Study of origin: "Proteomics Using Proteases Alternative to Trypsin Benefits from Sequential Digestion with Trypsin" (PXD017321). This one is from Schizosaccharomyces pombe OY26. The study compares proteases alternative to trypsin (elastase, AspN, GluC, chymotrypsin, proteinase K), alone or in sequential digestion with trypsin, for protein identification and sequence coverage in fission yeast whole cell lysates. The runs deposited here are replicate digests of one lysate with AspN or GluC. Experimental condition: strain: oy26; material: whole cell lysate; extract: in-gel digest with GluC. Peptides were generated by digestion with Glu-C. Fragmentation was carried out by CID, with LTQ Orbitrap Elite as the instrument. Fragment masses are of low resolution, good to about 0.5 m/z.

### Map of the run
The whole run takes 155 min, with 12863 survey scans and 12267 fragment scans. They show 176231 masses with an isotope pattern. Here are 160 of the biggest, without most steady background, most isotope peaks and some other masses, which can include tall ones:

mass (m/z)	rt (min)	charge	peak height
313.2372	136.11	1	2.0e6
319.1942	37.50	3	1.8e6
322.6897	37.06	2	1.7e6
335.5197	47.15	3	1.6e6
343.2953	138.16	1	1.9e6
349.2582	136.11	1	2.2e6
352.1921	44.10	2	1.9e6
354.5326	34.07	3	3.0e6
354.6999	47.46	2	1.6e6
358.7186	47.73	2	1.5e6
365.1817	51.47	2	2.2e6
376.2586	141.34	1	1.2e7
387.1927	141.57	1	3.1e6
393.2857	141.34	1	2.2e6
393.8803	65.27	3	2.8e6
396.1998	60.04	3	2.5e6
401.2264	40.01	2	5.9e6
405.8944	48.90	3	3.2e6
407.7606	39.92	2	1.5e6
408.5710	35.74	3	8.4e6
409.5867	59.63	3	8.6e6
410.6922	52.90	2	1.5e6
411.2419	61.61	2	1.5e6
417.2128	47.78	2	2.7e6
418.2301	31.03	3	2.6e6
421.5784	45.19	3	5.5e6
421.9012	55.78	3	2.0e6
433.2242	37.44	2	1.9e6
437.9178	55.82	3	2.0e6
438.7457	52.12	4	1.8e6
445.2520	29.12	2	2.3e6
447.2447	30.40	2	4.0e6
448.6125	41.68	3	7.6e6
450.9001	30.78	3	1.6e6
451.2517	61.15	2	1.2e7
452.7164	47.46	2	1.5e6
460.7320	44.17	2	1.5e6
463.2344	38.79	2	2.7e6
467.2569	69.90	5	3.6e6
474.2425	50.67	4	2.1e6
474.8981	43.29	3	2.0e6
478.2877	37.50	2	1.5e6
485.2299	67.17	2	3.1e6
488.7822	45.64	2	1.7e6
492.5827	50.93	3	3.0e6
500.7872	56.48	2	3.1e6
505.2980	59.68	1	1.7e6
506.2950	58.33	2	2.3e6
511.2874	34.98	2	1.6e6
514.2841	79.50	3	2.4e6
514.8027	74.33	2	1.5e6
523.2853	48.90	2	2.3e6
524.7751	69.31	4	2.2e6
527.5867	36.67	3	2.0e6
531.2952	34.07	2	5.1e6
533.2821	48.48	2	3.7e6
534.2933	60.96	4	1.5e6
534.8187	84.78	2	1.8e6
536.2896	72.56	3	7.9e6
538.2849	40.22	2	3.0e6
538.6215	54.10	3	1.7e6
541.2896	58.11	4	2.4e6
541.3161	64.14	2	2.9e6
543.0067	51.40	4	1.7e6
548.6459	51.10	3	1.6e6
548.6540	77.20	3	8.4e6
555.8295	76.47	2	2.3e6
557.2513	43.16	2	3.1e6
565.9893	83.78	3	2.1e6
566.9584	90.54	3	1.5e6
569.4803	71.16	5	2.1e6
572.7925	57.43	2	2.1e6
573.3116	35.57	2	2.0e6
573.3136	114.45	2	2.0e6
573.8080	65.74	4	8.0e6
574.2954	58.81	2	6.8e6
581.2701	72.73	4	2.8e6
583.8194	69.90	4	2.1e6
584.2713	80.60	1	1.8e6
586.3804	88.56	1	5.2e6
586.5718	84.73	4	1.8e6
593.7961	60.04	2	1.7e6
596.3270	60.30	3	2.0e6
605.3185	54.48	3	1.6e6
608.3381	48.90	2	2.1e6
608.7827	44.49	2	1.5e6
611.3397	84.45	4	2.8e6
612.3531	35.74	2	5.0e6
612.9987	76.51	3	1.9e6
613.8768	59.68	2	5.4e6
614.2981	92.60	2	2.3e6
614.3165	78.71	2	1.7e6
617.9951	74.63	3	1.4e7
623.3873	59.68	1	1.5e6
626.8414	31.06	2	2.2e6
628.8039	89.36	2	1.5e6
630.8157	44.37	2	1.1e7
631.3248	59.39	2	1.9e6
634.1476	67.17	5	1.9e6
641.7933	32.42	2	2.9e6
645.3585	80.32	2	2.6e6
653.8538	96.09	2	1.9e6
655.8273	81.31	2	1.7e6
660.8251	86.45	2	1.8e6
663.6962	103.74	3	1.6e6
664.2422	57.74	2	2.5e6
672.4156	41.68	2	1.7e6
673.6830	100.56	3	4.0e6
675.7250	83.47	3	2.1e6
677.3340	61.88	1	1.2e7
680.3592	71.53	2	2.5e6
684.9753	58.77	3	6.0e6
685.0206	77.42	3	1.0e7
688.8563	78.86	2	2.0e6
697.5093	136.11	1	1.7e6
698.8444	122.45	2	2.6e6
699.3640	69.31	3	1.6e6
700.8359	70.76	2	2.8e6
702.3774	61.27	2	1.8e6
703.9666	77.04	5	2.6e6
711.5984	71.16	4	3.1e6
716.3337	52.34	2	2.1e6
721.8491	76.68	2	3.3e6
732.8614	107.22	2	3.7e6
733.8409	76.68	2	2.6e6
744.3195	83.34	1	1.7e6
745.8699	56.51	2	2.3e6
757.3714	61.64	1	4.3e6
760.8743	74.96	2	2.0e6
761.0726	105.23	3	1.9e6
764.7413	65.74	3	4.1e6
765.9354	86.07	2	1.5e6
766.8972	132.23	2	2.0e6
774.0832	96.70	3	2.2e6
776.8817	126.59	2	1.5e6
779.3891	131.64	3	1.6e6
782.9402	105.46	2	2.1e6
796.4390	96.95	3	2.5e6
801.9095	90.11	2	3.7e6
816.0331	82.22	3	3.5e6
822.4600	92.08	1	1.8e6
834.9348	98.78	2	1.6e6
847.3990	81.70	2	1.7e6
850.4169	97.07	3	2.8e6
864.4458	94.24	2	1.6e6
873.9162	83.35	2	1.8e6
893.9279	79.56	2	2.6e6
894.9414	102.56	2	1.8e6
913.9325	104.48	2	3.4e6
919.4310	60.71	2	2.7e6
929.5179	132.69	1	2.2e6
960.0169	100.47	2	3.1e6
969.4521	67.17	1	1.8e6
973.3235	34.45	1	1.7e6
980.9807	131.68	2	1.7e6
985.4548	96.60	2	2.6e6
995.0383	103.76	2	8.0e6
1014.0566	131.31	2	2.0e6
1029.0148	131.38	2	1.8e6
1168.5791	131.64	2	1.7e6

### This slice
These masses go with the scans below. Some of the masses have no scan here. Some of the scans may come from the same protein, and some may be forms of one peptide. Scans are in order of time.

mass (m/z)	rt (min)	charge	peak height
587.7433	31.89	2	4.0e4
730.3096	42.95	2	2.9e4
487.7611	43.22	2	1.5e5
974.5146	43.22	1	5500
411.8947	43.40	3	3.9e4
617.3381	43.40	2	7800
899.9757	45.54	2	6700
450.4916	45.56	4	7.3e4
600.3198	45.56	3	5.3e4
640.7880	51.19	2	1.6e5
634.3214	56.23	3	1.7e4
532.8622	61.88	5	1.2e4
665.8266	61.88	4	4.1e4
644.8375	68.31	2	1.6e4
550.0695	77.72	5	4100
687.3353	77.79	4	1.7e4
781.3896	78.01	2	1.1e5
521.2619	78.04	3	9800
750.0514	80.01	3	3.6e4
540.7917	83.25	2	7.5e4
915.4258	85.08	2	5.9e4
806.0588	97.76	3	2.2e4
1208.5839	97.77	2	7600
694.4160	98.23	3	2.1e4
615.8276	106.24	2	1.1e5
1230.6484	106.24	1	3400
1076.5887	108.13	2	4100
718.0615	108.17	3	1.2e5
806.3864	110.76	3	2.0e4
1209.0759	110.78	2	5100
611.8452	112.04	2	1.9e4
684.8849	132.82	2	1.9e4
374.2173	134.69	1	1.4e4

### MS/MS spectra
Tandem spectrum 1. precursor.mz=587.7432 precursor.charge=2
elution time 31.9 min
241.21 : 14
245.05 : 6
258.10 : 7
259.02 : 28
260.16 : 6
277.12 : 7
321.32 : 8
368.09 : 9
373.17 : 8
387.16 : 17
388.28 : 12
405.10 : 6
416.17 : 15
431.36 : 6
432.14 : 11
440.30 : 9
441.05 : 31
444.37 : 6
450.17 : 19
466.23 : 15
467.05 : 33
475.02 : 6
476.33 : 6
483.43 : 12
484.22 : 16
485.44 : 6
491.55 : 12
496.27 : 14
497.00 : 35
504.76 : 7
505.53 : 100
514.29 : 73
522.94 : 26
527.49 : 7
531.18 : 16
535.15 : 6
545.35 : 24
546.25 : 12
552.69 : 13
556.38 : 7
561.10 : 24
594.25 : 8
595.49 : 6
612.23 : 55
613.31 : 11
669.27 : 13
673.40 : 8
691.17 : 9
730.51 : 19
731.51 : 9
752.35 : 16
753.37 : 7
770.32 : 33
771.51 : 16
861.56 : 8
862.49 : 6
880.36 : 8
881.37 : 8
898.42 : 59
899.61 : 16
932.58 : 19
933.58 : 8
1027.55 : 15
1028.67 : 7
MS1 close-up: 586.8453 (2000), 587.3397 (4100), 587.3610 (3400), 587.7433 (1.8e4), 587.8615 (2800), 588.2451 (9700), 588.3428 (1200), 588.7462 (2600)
Labelled peaks:
y2: 277.12
y3: 405.10
y6: 691.17
b5: 484.22
b6: 612.23
b7: 669.27
b8: 770.32
b9: 898.42
b10: 1027.55
b10 2+: 514.29
y3-H2O: 387.16
b5-H2O: 466.23
b6-H2O: 594.25
b8-H2O: 752.35
b9-H2O: 880.36
b9-NH3: 881.37
b6 M+1: 613.31
b8 M+1: 771.51
b9 M+1: 899.61
b10 M+1: 1028.67
Proposed peptide: AGHSMQGTQEE
Confidence in the match: very high, 99%
Protein: 3'(2'),5'-bisphosphate nucleotidase (tol1, O94505)

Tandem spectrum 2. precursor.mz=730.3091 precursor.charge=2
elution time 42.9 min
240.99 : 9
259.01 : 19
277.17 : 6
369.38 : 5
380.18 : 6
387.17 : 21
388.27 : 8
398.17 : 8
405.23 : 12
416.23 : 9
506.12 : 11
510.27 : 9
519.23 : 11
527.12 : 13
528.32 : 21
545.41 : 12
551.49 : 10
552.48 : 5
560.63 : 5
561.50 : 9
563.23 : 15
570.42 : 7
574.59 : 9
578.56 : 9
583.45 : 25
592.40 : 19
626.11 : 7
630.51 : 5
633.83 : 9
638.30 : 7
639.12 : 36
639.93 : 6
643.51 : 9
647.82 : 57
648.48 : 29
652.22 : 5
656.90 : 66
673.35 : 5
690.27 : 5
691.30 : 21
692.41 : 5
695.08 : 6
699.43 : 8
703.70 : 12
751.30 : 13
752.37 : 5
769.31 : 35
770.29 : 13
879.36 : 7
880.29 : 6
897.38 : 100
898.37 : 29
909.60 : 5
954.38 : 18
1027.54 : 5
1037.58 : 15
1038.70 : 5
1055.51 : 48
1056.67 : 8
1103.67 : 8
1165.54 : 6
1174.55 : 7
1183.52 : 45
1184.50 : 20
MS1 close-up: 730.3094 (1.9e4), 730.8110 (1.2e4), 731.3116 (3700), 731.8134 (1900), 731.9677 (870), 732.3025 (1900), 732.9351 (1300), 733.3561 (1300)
Relative to scan 1, the neutral mass is about 285.13 Da heavier. The peaks in common include scan 1's y2, y3 and y6. Shifted by that mass: that scan's b5 to 769.31 (b8 here), b6 to 897.38 (b9 here), b7 to 954.38 (b10 here), b8 to 1055.51 (b11 here), b9 to 1183.52 (b12 here).
Labelled peaks:
y2: 277.17
y3: 405.23
y4: 506.12
y5: 563.23
y6: 691.30
y11: 1174.55
y12 2+: 652.22
b7: 638.30
b8: 769.31
b9: 897.38
b10: 954.38
b11: 1055.51
b11 2+: 528.32
b12: 1183.52
b12 2+: 592.40
b13 2+: 656.90
y2-H2O: 259.01
y3-H2O: 387.17
y6-H2O: 673.35
b8-H2O: 751.30
b9-H2O: 879.36
b12-H2O: 1165.54
a11: 1027.54
y3-H2O M+1: 388.27
y6 M+1: 692.41
b8-H2O M+1: 752.37
b8 M+1: 770.29
b9 M+1: 898.37
b11 M+1: 1056.67
b12 M+1: 1184.50
Proposed peptide: GVEAGHSMQGTQEE
Confidence in the match: very high, 99%
Protein: 3'(2'),5'-bisphosphate nucleotidase (tol1, O94505)

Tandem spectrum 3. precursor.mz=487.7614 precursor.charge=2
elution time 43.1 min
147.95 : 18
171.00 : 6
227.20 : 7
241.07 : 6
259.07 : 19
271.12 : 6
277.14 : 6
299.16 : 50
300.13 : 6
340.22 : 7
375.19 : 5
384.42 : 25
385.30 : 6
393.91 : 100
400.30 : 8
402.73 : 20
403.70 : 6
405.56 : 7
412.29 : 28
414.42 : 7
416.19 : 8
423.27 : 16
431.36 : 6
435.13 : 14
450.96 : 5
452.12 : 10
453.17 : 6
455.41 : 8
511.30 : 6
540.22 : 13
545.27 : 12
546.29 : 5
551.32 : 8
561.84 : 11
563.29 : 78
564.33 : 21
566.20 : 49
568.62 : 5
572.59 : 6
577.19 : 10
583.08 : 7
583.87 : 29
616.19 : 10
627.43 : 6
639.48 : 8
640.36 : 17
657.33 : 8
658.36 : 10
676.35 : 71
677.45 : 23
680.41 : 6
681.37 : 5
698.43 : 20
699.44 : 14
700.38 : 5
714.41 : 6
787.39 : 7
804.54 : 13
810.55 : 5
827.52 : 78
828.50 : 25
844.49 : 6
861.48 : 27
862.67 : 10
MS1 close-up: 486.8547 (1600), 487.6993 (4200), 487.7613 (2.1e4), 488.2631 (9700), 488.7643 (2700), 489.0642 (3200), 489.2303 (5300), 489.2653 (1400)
Labelled peaks:
y1: 147.95
y2: 277.14
y4: 435.13
y5: 563.29
y6: 676.35
y7: 804.54
y7 2+: 402.73
y8: 861.48
y8 2+: 431.36
b2: 171.00
b3: 299.16
b4: 412.29
b5: 540.22
b6: 627.43
b7: 698.43
b8: 827.52
y2-H2O: 259.07
y5-H2O: 545.27
y6-H2O: 658.36
y7-NH3: 787.39
y7-H2O 2+: 393.91
y8-NH3: 844.49
b7-H2O: 680.41
a3: 271.12
y5 M+1: 564.33
y6 M+1: 677.45
b8 M+1: 828.50
y8 M+1: 862.67
Proposed peptide: LGQIKSAEE
Confidence in the match: very high, 99%
Protein: 3'(2'),5'-bisphosphate nucleotidase (tol1, O94505)

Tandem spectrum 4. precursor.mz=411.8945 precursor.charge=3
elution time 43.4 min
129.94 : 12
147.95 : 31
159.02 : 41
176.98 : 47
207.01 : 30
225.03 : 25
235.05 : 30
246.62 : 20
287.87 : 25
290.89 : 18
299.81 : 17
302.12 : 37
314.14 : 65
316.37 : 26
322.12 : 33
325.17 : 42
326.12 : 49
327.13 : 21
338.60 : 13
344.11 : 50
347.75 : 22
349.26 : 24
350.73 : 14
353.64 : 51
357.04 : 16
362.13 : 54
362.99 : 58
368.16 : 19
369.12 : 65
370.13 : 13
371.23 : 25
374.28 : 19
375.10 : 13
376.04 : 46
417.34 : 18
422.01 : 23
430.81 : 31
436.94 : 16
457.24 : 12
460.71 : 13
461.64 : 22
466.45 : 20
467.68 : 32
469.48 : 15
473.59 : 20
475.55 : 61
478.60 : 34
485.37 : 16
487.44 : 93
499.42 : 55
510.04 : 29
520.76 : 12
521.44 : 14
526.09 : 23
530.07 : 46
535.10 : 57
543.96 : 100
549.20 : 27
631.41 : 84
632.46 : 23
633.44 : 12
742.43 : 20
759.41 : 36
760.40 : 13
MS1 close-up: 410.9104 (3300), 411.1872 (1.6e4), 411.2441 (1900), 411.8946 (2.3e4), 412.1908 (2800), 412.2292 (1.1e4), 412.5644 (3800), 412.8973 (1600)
Labelled peaks:
y1: 147.95
y3: 374.28
y4: 530.07
y5: 631.41
y5 2+: 316.37
y6: 759.41
y7 2+: 436.94
y9 2+: 549.20
b2: 225.03
b3: 362.13
b5 2+: 302.12
b7 2+: 430.81
b8 2+: 487.44
b9 2+: 543.96
y1-H2O: 129.94
b4-H2O: 457.24
y5 M+1: 632.46
y6 M+1: 760.40
Proposed peptide: HSHLQTRLLE
Confidence in the match: very high, 99%
Protein: Probable clathrin heavy chain (chc1, Q10161)

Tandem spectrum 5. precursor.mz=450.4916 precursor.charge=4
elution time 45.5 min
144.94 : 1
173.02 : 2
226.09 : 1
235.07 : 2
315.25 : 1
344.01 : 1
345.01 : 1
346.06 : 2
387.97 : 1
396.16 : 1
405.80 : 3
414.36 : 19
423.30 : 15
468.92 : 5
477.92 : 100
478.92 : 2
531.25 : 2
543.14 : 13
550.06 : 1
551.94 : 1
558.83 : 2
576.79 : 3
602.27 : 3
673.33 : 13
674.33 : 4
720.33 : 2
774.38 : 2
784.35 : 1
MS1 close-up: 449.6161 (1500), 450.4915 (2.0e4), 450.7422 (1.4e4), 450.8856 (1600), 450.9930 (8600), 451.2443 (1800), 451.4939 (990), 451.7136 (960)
Labelled peaks:
y6: 720.33
y8 2+: 477.92
y15 3+: 543.14
y16 3+: 576.79
b2: 173.02
b7: 602.27
b9 2+: 423.30
b11-H2O 2+: 531.25
b9-H2O 2+ or b5: 414.36
Proposed peptide: ATAAVTSKDPHFQKVAQ
Confidence in the match: very high, 99%
Protein: 3'(2'),5'-bisphosphate nucleotidase (tol1, O94505)

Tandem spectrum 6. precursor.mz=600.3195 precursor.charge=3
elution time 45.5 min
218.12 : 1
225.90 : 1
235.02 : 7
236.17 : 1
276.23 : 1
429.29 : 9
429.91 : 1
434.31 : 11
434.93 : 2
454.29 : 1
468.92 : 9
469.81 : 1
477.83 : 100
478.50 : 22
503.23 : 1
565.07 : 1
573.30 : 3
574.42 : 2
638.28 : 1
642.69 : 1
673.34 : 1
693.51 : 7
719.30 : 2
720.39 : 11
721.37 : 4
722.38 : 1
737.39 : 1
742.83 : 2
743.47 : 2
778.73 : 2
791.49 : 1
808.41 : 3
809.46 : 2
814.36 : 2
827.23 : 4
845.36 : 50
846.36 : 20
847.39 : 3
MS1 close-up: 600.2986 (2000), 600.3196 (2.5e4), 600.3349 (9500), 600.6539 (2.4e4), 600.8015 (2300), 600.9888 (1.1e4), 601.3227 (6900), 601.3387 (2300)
Labelled peaks:
y5: 573.30
y6: 720.39
y8 2+: 477.83
y12 2+: 693.51
y13 2+: 742.83
y14 2+: 778.73
b9: 845.36
y8-H2O 2+: 468.92
y7 2+ or y11 3+: 429.29
y5 M+1: 574.42
y6 M+1: 721.37
b9 M+1: 846.36
Proposed peptide: ATAAVTSKDPHFQKVAQ
Confidence in the match: very high, 99%
Protein: 3'(2'),5'-bisphosphate nucleotidase (tol1, O94505)

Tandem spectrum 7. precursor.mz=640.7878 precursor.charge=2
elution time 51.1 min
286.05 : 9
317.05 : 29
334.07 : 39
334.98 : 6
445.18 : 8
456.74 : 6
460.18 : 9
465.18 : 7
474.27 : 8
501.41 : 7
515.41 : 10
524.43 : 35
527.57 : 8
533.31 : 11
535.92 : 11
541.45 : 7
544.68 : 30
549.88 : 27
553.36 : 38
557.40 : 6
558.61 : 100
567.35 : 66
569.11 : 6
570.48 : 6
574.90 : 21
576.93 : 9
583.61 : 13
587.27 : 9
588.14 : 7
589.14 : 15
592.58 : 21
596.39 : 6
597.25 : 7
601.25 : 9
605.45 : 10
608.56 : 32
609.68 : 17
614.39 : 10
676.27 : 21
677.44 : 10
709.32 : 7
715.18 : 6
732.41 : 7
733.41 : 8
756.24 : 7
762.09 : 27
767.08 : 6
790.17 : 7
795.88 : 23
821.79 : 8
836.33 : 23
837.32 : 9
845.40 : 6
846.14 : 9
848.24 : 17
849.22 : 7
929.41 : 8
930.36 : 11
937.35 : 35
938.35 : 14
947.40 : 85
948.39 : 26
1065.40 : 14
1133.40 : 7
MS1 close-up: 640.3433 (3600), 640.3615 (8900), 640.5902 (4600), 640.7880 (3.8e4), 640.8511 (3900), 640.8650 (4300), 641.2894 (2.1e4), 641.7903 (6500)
Labelled peaks:
y2: 334.07
y4: 589.14
y5: 676.27
y6: 836.33
y7: 937.35
y8: 1065.40
y8 2+: 533.31
y9 2+: 583.61
b4: 445.18
b7: 848.24
b8: 947.40
b9: 1133.40
b9 2+: 567.35
y2-NH3: 317.05
b8-H2O: 929.41
b8-NH3: 930.36
y5 M+1: 677.44
y6 M+1: 837.32
b7 M+1: 849.22
y7 M+1: 938.35
b8 M+1: 948.39
Proposed peptide: NTQTC(cam)SRVWE
Confidence in the match: very high, 99%
Protein: 3'(2'),5'-bisphosphate nucleotidase (tol1, O94505)

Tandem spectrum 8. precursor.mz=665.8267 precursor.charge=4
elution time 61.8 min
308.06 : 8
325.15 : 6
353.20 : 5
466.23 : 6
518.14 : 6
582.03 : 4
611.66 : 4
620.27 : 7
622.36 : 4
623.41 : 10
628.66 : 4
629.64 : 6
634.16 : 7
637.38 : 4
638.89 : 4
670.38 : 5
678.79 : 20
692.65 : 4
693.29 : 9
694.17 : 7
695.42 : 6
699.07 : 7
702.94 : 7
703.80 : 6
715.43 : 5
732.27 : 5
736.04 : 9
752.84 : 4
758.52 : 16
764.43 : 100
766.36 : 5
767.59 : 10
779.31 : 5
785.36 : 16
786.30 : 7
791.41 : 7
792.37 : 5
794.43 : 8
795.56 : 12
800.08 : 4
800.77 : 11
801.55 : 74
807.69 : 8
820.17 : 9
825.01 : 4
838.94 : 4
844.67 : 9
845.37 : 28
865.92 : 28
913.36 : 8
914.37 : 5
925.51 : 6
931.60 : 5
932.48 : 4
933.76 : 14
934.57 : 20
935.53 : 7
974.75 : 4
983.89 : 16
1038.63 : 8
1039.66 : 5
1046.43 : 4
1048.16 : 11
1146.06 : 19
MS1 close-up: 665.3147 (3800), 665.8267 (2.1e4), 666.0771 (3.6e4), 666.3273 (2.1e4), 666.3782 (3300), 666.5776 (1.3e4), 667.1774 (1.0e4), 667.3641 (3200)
Labelled peaks:
y2: 308.06
y5: 670.38
y6: 785.36
y7: 913.36
y11 2+: 678.79
y12 2+: 736.04
y15 2+: 933.76
y16 2+: 983.89
y19 3+: 764.43
b7: 794.43
b8: 931.60
b12 2+: 702.94
y17-H2O 2+: 1038.63
b3-H2O: 353.20
y6 M+1: 786.30
y7 M+1: 914.37
Proposed peptide: KLEPVQVHMQDVQNTKDSKFC(cam)E
Confidence in the match: very high, 99%
Protein: 3'(2'),5'-bisphosphate nucleotidase (tol1, O94505)

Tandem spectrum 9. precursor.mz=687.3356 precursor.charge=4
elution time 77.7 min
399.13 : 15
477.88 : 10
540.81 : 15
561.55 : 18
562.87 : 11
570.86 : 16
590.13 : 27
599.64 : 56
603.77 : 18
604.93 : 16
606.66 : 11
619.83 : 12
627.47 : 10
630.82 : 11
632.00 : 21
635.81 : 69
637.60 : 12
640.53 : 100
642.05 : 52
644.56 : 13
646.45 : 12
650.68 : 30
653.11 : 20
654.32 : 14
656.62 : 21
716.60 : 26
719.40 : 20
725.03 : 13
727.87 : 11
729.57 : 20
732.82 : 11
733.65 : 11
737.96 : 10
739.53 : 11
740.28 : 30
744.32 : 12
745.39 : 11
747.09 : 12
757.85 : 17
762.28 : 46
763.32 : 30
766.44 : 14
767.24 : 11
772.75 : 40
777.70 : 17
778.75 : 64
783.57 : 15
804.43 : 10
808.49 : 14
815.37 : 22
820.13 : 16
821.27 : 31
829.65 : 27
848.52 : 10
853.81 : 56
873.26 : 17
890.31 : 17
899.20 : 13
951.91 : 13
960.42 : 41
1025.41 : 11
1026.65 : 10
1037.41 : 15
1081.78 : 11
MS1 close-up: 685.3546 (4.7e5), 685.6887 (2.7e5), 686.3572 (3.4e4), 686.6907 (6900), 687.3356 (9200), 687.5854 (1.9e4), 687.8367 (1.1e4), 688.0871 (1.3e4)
Labelled peaks:
y3: 399.13
y6: 762.28
y7: 890.31
y8: 1037.41
y16 2+: 960.42
y16 3+: 640.53
y17 2+: 1025.41
y20 3+: 778.75
y21 3+: 821.27
y22 3+: 853.81
b14 2+: 747.09
y6-H2O or y12-H2O 2+: 744.32
Proposed peptide: TSPKGIIMSAVRNHGC(cam)FQYSLHNE
Confidence in the match: very high, 99%
Protein: 3'(2'),5'-bisphosphate nucleotidase (tol1, O94505)

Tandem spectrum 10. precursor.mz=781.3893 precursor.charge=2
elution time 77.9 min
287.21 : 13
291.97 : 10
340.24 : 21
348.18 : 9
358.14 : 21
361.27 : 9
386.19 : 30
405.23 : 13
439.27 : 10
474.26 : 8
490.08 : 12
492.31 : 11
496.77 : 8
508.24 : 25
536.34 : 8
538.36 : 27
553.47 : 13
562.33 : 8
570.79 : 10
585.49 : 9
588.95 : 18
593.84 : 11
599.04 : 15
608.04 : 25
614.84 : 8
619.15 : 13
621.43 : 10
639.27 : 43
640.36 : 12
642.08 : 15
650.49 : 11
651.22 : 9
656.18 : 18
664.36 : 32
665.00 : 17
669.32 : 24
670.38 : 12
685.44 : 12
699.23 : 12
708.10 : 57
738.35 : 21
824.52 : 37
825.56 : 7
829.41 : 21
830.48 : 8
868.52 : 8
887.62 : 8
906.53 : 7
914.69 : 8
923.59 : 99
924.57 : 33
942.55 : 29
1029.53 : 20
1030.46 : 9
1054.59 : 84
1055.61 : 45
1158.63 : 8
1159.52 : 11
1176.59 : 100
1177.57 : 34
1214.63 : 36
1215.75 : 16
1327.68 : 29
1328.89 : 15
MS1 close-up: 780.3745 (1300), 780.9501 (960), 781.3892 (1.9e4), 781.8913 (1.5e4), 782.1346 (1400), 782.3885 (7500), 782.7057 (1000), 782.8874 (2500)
Labelled peaks:
y3: 348.18
y4: 508.24
y5: 639.27
y6: 738.35
y10: 1176.59
y10 2+: 588.95
b3: 287.21
b4: 386.19
b8: 824.52
b9: 923.59
b10: 1054.59
b11: 1214.63
b12: 1327.68
b12 2+: 664.36
b13 2+: 708.10
y10-H2O: 1158.63
y10-NH3: 1159.52
b9-NH3: 906.53
a4: 358.14
y5 M+1: 640.36
b8 M+1: 825.56
b9 M+1: 924.57
b10 M+1: 1055.61
y10 M+1: 1177.57
b11 M+1: 1215.75
Proposed peptide: TANVPNKVVMC(cam)LSE
Confidence in the match: very high, 99%
Protein: Probable clathrin heavy chain (chc1, Q10161)

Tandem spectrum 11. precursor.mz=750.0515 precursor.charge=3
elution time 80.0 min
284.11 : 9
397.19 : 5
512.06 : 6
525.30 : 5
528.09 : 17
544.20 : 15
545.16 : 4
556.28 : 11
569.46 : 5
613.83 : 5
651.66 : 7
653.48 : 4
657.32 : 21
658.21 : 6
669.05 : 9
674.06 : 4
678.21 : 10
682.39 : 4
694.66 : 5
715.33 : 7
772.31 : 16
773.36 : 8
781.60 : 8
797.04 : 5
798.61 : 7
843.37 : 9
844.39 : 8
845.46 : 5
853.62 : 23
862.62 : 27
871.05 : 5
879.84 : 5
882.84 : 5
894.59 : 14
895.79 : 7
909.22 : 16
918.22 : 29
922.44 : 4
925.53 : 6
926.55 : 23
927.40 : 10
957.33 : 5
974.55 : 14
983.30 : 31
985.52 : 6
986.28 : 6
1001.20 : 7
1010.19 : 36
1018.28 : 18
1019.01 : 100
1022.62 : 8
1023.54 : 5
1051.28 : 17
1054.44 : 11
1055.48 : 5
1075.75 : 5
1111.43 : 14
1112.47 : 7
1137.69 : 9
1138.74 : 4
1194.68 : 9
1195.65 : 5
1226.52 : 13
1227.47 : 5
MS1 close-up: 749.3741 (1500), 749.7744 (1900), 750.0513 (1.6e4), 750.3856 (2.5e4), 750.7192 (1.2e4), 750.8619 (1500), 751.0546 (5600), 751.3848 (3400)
Labelled peaks:
y4: 544.20
y5: 657.32
y6: 772.31
y7: 843.37
y8: 957.33
y9: 1054.44
y10: 1111.43
y10 2+: 556.28
y11: 1226.52
y11 2+: 613.83
y12 2+: 678.21
y15 2+: 862.62
y16 2+: 926.55
y17 2+: 983.30
b3: 284.11
b4: 397.19
b5: 525.30
b6: 653.48
b7: 781.60
b8: 894.59
b9: 1022.62
b10: 1137.69
b11: 1194.68
b18 2+: 985.52
b19 2+: 1051.28
y4 M+1: 545.16
y5 M+1: 658.21
y6 M+1: 773.36
b9 M+1: 1023.54
y9 M+1: 1055.48
y10 M+1: 1112.47
b10 M+1: 1138.74
b11 M+1: 1195.65
y11 M+1: 1227.47
Proposed peptide: VLALQKQLQDGPNADIHQME
Confidence in the match: very high, 99%
Protein: Putative endoplasmic reticulum metallopeptidase 1 (erm1, O94702)

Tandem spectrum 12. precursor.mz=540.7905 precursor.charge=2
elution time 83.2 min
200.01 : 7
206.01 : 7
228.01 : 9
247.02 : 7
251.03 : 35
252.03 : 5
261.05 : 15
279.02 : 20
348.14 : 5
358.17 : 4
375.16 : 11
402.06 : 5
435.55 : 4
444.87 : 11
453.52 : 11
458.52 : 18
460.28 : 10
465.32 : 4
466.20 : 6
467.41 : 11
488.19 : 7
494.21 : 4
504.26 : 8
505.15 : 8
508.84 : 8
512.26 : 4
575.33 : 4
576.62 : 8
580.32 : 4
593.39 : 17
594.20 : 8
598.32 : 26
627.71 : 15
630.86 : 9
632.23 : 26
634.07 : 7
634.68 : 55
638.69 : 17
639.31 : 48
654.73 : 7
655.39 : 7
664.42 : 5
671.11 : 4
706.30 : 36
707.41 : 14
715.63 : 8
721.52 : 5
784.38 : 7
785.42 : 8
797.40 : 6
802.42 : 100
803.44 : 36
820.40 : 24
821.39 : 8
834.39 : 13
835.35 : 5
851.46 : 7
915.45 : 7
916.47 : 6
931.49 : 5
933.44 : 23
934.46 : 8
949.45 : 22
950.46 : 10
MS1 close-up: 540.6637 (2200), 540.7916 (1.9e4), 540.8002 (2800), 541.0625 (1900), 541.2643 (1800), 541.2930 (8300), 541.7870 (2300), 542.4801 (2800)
Labelled peaks:
y3: 375.16
y4: 488.19
y7: 802.42
y8: 949.45
b2: 279.02
b4: 494.21
b6: 706.30
b7: 820.40
b8: 933.44
b8 2+: 467.41
y7-H2O: 784.38
y7-NH3: 785.42
y8-H2O: 931.49
b3-H2O: 348.14
b5-H2O: 575.33
b8-H2O: 915.45
a2: 251.03
y2 or b2-H2O: 261.05
b6 M+1: 707.41
y7 M+1: 803.44
b7 M+1: 821.39
b8 M+1: 934.46
y8 M+1: 950.46
Proposed peptide: MFSKVLNLE
Confidence in the match: very high, 99%
Protein: Probable clathrin heavy chain (chc1, Q10161)

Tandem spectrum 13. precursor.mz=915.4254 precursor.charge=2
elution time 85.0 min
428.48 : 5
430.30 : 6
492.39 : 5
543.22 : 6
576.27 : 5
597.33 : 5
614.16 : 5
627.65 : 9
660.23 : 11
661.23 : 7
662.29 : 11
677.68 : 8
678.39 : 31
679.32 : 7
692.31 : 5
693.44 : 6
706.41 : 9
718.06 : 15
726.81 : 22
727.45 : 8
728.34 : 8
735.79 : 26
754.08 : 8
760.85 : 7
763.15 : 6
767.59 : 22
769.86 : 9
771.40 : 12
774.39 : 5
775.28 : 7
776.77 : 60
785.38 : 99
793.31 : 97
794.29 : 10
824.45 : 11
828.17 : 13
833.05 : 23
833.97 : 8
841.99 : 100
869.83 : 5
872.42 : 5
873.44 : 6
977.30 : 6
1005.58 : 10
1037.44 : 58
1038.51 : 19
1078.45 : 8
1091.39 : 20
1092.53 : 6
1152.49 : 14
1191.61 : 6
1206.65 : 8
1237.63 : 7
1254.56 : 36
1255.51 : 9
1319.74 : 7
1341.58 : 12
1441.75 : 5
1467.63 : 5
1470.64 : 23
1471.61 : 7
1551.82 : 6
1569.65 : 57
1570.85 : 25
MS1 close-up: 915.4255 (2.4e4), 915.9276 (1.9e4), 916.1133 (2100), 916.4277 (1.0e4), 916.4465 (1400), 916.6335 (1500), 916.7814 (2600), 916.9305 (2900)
Labelled peaks:
y5: 576.27
y9: 1037.44
y10: 1152.49
b4: 492.39
b6: 678.39
b7: 793.31
b9: 977.30
b10: 1091.39
b11: 1254.56
b12: 1341.58
b13: 1470.64
b13 2+: 735.79
b14: 1569.65
b14 2+: 785.38
b15 2+: 841.99
b6-H2O: 660.23
b7-H2O: 775.28
b8-H2O: 872.42
b8-NH3: 873.44
b11-NH3: 1237.63
b14-H2O: 1551.82
b6 M+1: 679.32
b7 M+1: 794.29
y9 M+1: 1038.51
b10 M+1: 1092.53
b11 M+1: 1255.51
b13 M+1: 1471.61
Proposed peptide: SYLKADDPSNYSEVIE
Confidence in the match: very high, 99%
Protein: Probable clathrin heavy chain (chc1, Q10161)

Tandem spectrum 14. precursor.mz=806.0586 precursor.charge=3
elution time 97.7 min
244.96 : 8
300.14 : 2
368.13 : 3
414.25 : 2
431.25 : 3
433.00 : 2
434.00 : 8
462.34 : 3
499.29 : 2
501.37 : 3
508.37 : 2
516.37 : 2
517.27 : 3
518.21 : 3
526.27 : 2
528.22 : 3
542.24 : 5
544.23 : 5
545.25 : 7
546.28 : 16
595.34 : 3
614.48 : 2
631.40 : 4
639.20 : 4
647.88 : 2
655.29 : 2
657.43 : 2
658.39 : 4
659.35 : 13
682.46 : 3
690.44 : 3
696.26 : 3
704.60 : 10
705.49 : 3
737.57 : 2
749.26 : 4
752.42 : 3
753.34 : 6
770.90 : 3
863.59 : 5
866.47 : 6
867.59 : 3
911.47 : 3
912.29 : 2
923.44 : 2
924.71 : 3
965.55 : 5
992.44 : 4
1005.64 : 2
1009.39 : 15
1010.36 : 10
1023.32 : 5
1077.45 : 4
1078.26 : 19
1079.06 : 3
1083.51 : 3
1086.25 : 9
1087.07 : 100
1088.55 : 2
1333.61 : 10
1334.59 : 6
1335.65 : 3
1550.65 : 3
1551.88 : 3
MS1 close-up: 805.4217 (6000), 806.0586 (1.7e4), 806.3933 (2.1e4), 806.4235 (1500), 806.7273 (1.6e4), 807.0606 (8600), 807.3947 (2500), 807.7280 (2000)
Labelled peaks:
y6: 749.26
y8: 1009.39
y11: 1333.61
y13: 1550.65
b3: 300.14
b6: 595.34
b7: 682.46
b8: 753.34
b9: 866.47
b10: 923.44
b10 2+: 462.34
b11: 1083.51
b11 2+: 542.24
b13 2+: 647.88
b14 2+: 704.60
b18 2+: 965.55
b20 2+: 1086.25
y8-NH3: 992.44
b20-NH3 2+: 1078.26
b9 M+1: 867.59
y8 M+1: 1010.36
y11 M+1: 1334.59
Proposed peptide: NGKPVVSAIGC(cam)PNLPYDFNQPE
Confidence in the match: very high, 99%
Protein: 3'(2'),5'-bisphosphate nucleotidase (tol1, O94505)

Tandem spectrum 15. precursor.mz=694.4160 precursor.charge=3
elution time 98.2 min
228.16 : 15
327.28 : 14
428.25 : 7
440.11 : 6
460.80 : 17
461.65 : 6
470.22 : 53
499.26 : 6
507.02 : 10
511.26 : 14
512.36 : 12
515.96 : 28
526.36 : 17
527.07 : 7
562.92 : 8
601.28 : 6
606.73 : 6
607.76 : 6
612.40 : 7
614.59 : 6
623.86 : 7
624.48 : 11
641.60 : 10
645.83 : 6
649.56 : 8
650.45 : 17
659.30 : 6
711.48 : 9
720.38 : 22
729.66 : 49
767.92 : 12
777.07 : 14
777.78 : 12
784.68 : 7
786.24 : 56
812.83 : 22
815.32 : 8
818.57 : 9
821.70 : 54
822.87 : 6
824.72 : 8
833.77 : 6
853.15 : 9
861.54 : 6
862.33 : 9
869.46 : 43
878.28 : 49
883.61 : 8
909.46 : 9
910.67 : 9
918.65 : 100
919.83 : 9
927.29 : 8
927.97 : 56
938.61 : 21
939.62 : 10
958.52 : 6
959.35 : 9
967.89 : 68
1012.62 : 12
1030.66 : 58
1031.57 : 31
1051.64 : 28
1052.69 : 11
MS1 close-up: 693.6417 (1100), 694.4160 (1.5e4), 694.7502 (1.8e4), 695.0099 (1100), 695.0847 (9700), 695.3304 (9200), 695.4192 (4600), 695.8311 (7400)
Labelled peaks:
y10: 1030.66
y10 2+: 515.96
y12 2+: 650.45
y14 2+: 729.66
y15 2+: 786.24
y16 2+: 821.70
y17 2+: 878.28
y18 2+: 927.97
b2: 228.16
b3: 327.28
b5: 511.26
b6: 624.48
b9: 938.61
b9 2+: 470.22
b10: 1051.64
b10 2+: 526.36
b17 2+: 861.54
b19 2+: 967.89
y10-H2O: 1012.62
y10-H2O 2+: 507.02
y12-H2O 2+: 641.60
y15-H2O 2+: 777.07
b9 M+1: 939.62
y10 M+1: 1031.57
b10 M+1: 1052.69
Proposed peptide: VQVLALASRLPTGSKLSIVE
Confidence in the match: very high, 99%
Protein: Probable clathrin heavy chain (chc1, Q10161)

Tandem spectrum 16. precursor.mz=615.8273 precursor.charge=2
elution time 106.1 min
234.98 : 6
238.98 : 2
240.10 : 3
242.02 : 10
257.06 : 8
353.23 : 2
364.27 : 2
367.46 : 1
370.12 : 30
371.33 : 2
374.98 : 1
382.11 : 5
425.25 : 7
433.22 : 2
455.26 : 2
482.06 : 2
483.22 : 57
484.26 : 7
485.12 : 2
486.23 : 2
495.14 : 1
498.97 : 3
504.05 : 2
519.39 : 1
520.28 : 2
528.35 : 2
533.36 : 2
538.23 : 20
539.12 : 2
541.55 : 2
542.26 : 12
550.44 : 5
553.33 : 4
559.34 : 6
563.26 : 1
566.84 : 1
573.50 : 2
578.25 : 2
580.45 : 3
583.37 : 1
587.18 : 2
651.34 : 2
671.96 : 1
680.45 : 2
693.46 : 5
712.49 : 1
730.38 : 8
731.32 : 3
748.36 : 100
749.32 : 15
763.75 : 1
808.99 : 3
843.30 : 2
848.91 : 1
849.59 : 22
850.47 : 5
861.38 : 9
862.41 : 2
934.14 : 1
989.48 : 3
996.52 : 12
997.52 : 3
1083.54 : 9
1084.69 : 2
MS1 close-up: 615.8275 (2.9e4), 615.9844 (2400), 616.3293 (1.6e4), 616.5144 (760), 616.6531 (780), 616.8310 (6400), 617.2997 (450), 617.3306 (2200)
Labelled peaks:
y2: 234.98
y3: 382.11
y4: 538.23
y6: 748.36
y7: 861.38
y8: 989.48
y9 2+: 559.34
b2: 242.02
b3: 370.12
b4: 483.22
b6: 693.46
b7: 849.59
b7 2+: 425.25
b8: 996.52
b9: 1083.54
b9 2+: 542.26
y6-H2O: 730.38
b3-NH3: 353.23
a4: 455.26
b4 M+1: 484.26
y4 M+1: 539.12
y6 M+1: 749.32
b7 M+1: 850.47
y7 M+1: 862.41
b8 M+1: 997.52
b9 M+1: 1084.69
Proposed peptide: (ac)-AQQLPIRFSE
Confidence in the match: very high, 99%
Protein: Probable clathrin heavy chain (chc1, Q10161)

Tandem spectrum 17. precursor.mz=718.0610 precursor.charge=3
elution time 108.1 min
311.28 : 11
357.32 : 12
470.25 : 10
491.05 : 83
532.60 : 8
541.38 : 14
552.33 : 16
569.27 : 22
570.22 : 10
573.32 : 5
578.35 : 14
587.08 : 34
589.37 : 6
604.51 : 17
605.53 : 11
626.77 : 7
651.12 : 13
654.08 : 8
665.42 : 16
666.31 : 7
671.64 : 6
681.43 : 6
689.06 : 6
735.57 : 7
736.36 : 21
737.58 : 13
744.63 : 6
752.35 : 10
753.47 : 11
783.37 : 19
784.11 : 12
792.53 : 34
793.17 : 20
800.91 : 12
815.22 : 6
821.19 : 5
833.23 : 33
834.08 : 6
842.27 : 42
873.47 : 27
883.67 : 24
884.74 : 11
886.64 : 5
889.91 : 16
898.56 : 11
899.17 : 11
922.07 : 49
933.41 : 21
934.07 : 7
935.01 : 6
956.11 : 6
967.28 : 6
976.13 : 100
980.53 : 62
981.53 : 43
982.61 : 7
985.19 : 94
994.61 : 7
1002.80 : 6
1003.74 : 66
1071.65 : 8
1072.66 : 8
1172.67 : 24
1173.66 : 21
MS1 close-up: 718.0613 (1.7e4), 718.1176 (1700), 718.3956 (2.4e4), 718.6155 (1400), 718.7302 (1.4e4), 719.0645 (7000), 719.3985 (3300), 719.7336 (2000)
Labelled peaks:
y2: 311.28
y4: 552.33
y5: 665.42
y6: 736.36
y8: 980.53
y8 2+: 491.05
y13 2+: 792.53
y14 2+: 842.27
y15 2+: 898.56
y16 2+: 956.11
b4: 357.32
b5: 470.25
b6: 569.27
b10: 1071.65
b11: 1172.67
b11 2+: 587.08
b14 2+: 744.63
b15 2+: 800.91
y10-H2O 2+: 589.37
b14-H2O 2+: 735.57
y9 2+ or a6: 541.38
b6 M+1: 570.22
y5 M+1: 666.31
y8 M+1: 981.53
b11 M+1: 1173.66
Proposed peptide: ALGDLVKPYNTPFALKIYE
Confidence in the match: very high, 99%
Protein: Probable clathrin heavy chain (chc1, Q10161)

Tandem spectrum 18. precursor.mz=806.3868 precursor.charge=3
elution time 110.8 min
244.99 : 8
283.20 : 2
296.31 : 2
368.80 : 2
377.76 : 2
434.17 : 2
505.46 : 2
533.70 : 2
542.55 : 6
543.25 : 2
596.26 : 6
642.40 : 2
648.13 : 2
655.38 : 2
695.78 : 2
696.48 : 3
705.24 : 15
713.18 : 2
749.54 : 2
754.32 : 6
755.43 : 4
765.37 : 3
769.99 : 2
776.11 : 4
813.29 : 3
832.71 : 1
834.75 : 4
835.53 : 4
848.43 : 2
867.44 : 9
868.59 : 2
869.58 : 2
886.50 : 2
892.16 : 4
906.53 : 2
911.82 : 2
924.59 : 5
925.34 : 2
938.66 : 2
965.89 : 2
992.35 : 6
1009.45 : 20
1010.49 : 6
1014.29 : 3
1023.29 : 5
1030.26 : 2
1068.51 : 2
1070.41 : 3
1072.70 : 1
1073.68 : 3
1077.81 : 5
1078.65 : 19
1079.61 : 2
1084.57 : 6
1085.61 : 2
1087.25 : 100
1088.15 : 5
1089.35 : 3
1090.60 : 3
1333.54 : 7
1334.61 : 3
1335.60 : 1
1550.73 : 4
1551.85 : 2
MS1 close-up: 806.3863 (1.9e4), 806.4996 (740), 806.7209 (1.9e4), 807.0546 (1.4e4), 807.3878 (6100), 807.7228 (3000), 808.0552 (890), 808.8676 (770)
Compared with scan 14, the neutral mass is about 0.98 Da heavier. Recurring here: that scan's y8, y11 and y13.
Labelled peaks:
y2: 244.99
y8: 1009.45
y11: 1333.54
y13: 1550.73
b6: 596.26
b8: 754.32
b9: 867.44
b9 2+: 434.17
b10: 924.59
b11: 1084.57
b14 2+: 705.24
b19 2+: 1023.29
b20 2+: 1087.25
y8-NH3: 992.35
b8 M+1: 755.43
b9 M+1: 868.59
y8 M+1: 1010.49
b11 M+1: 1085.61
y11 M+1: 1334.61
y13 M+1: 1551.85
Proposed peptide: N(deam)GKPVVSAIGC(cam)PNLPYDFNQPE
Confidence in the match: high, 90%
Protein: 3'(2'),5'-bisphosphate nucleotidase (tol1, O94505)

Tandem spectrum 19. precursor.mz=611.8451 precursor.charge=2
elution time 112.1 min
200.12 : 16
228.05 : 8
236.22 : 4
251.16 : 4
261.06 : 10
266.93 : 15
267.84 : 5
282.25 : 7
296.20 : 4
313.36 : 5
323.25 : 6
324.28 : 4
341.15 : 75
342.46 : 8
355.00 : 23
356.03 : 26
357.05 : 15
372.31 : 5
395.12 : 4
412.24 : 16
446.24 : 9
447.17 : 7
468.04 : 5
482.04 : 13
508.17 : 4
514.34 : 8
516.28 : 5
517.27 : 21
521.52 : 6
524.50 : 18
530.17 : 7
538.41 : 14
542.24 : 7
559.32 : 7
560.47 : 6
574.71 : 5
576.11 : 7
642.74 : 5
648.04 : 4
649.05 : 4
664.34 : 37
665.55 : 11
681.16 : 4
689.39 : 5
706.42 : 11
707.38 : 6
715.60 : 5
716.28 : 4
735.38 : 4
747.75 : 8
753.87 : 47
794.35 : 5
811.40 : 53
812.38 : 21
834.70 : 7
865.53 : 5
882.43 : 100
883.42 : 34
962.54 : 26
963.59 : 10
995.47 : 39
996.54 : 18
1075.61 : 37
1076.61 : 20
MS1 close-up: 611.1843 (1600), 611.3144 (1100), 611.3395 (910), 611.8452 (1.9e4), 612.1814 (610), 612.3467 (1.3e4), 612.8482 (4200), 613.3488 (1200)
Labelled peaks:
y2: 261.06
y4: 517.27
y5: 664.34
y6: 811.40
y7: 882.43
y8: 995.47
b2: 228.05
b3: 341.15
b4: 412.24
b5: 559.32
b6: 706.42
b8: 962.54
b8 2+: 482.04
b9: 1075.61
b9 2+: 538.41
y6-NH3: 794.35
b3-H2O: 323.25
b4-NH3: 395.12
b5-NH3: 542.24
b6-NH3: 689.39
a2: 200.12
b6 M+1: 707.38
y6 M+1: 812.38
y7 M+1: 883.42
b8 M+1: 963.59
y8 M+1: 996.54
b9 M+1: 1076.61
Proposed peptide: NLIAFFKQLE
Confidence in the match: very high, 99%
Protein: Cytoskeletal signaling protein slm1 (slm1, O94447)

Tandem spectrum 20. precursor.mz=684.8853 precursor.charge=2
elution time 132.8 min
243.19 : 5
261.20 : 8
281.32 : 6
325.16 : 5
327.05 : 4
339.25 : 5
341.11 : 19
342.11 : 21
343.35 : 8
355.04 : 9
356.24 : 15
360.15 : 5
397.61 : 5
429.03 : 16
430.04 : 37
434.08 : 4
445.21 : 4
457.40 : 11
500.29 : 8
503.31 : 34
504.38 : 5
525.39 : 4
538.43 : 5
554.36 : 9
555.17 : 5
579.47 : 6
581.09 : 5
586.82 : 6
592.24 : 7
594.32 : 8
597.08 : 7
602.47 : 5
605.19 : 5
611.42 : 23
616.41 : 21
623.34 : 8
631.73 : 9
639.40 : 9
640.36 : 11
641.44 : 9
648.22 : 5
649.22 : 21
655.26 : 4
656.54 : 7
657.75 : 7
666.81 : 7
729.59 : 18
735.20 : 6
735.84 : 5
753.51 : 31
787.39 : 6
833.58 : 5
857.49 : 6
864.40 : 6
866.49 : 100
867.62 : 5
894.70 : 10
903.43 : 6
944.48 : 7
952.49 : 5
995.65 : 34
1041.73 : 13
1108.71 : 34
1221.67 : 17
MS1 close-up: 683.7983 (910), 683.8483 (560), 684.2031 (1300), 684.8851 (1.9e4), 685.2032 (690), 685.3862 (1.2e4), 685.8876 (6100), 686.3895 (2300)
Labelled peaks:
y2: 261.20
y4: 503.31
y5: 616.41
y6: 729.59
y7: 857.49
y8: 944.48
y9: 1041.73
b6: 640.36
b7: 753.51
b8: 866.49
b9: 995.65
b10: 1108.71
b11: 1221.67
y2-H2O: 243.19
y3-H2O: 356.24
b6-NH3: 623.34
y4 M+1: 504.38
b8 M+1: 867.62
Proposed peptide: VDLPSQLIELLE
Confidence in the match: very high, 99%
Protein: Probable clathrin heavy chain (chc1, Q10161)

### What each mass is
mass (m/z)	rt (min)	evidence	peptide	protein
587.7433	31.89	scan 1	AGHSMQGTQEE	tol1
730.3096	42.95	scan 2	GVEAGHSMQGTQEE	tol1
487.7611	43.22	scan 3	LGQIKSAEE	tol1
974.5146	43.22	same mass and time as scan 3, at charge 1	LGQIKSAEE	tol1
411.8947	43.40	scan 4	HSHLQTRLLE	chc1
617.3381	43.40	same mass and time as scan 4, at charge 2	HSHLQTRLLE	chc1
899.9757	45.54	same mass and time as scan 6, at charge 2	ATAAVTSKDPHFQKVAQ	tol1
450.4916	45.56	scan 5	ATAAVTSKDPHFQKVAQ	tol1
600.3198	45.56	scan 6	ATAAVTSKDPHFQKVAQ	tol1
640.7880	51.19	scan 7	NTQTC(cam)SRVWE	tol1
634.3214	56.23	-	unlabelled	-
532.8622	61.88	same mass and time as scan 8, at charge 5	KLEPVQVHMQDVQNTKDSKFC(cam)E	tol1
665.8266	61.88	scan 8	KLEPVQVHMQDVQNTKDSKFC(cam)E	tol1
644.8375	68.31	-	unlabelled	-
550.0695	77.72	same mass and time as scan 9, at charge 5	TSPKGIIMSAVRNHGC(cam)FQYSLHNE	tol1
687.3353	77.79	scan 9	TSPKGIIMSAVRNHGC(cam)FQYSLHNE	tol1
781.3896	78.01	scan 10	TANVPNKVVMC(cam)LSE	chc1
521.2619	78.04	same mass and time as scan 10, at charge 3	TANVPNKVVMC(cam)LSE	chc1
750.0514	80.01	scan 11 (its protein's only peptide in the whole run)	VLALQKQLQDGPNADIHQME	erm1 (rests on one peptide)
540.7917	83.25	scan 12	MFSKVLNLE	chc1
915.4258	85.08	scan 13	SYLKADDPSNYSEVIE	chc1
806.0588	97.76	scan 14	NGKPVVSAIGC(cam)PNLPYDFNQPE	tol1
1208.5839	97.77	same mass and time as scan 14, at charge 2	NGKPVVSAIGC(cam)PNLPYDFNQPE	tol1
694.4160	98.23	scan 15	VQVLALASRLPTGSKLSIVE	chc1
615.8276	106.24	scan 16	(ac)-AQQLPIRFSE	chc1
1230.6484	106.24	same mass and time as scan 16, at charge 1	(ac)-AQQLPIRFSE	chc1
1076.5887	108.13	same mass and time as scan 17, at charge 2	ALGDLVKPYNTPFALKIYE	chc1
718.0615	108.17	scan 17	ALGDLVKPYNTPFALKIYE	chc1
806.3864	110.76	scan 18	N(deam)GKPVVSAIGC(cam)PNLPYDFNQPE	tol1
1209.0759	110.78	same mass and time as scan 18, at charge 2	N(deam)GKPVVSAIGC(cam)PNLPYDFNQPE	tol1
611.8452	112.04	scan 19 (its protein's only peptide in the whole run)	NLIAFFKQLE	slm1 (rests on one peptide)
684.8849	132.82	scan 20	VDLPSQLIELLE	chc1
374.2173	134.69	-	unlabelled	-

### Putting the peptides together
- Scans 1, 2, 3, 5, 6, 7, 8, 9, 14 and 18: 8 peptides of 3'(2'),5'-bisphosphate nucleotidase (tol1, O94505). These scans cover residues 82-91, 106-114, 159-240 and 337-353 of its 353 residues.
- Scans 4, 10, 12, 13, 15, 16, 17 and 20: 8 peptides of Probable clathrin heavy chain (chc1, Q10161). These scans cover residues 2-11, 212-231, 460-492, 574-583, 994-1005, 1123-1138 and 1601-1609 of its 1666 residues.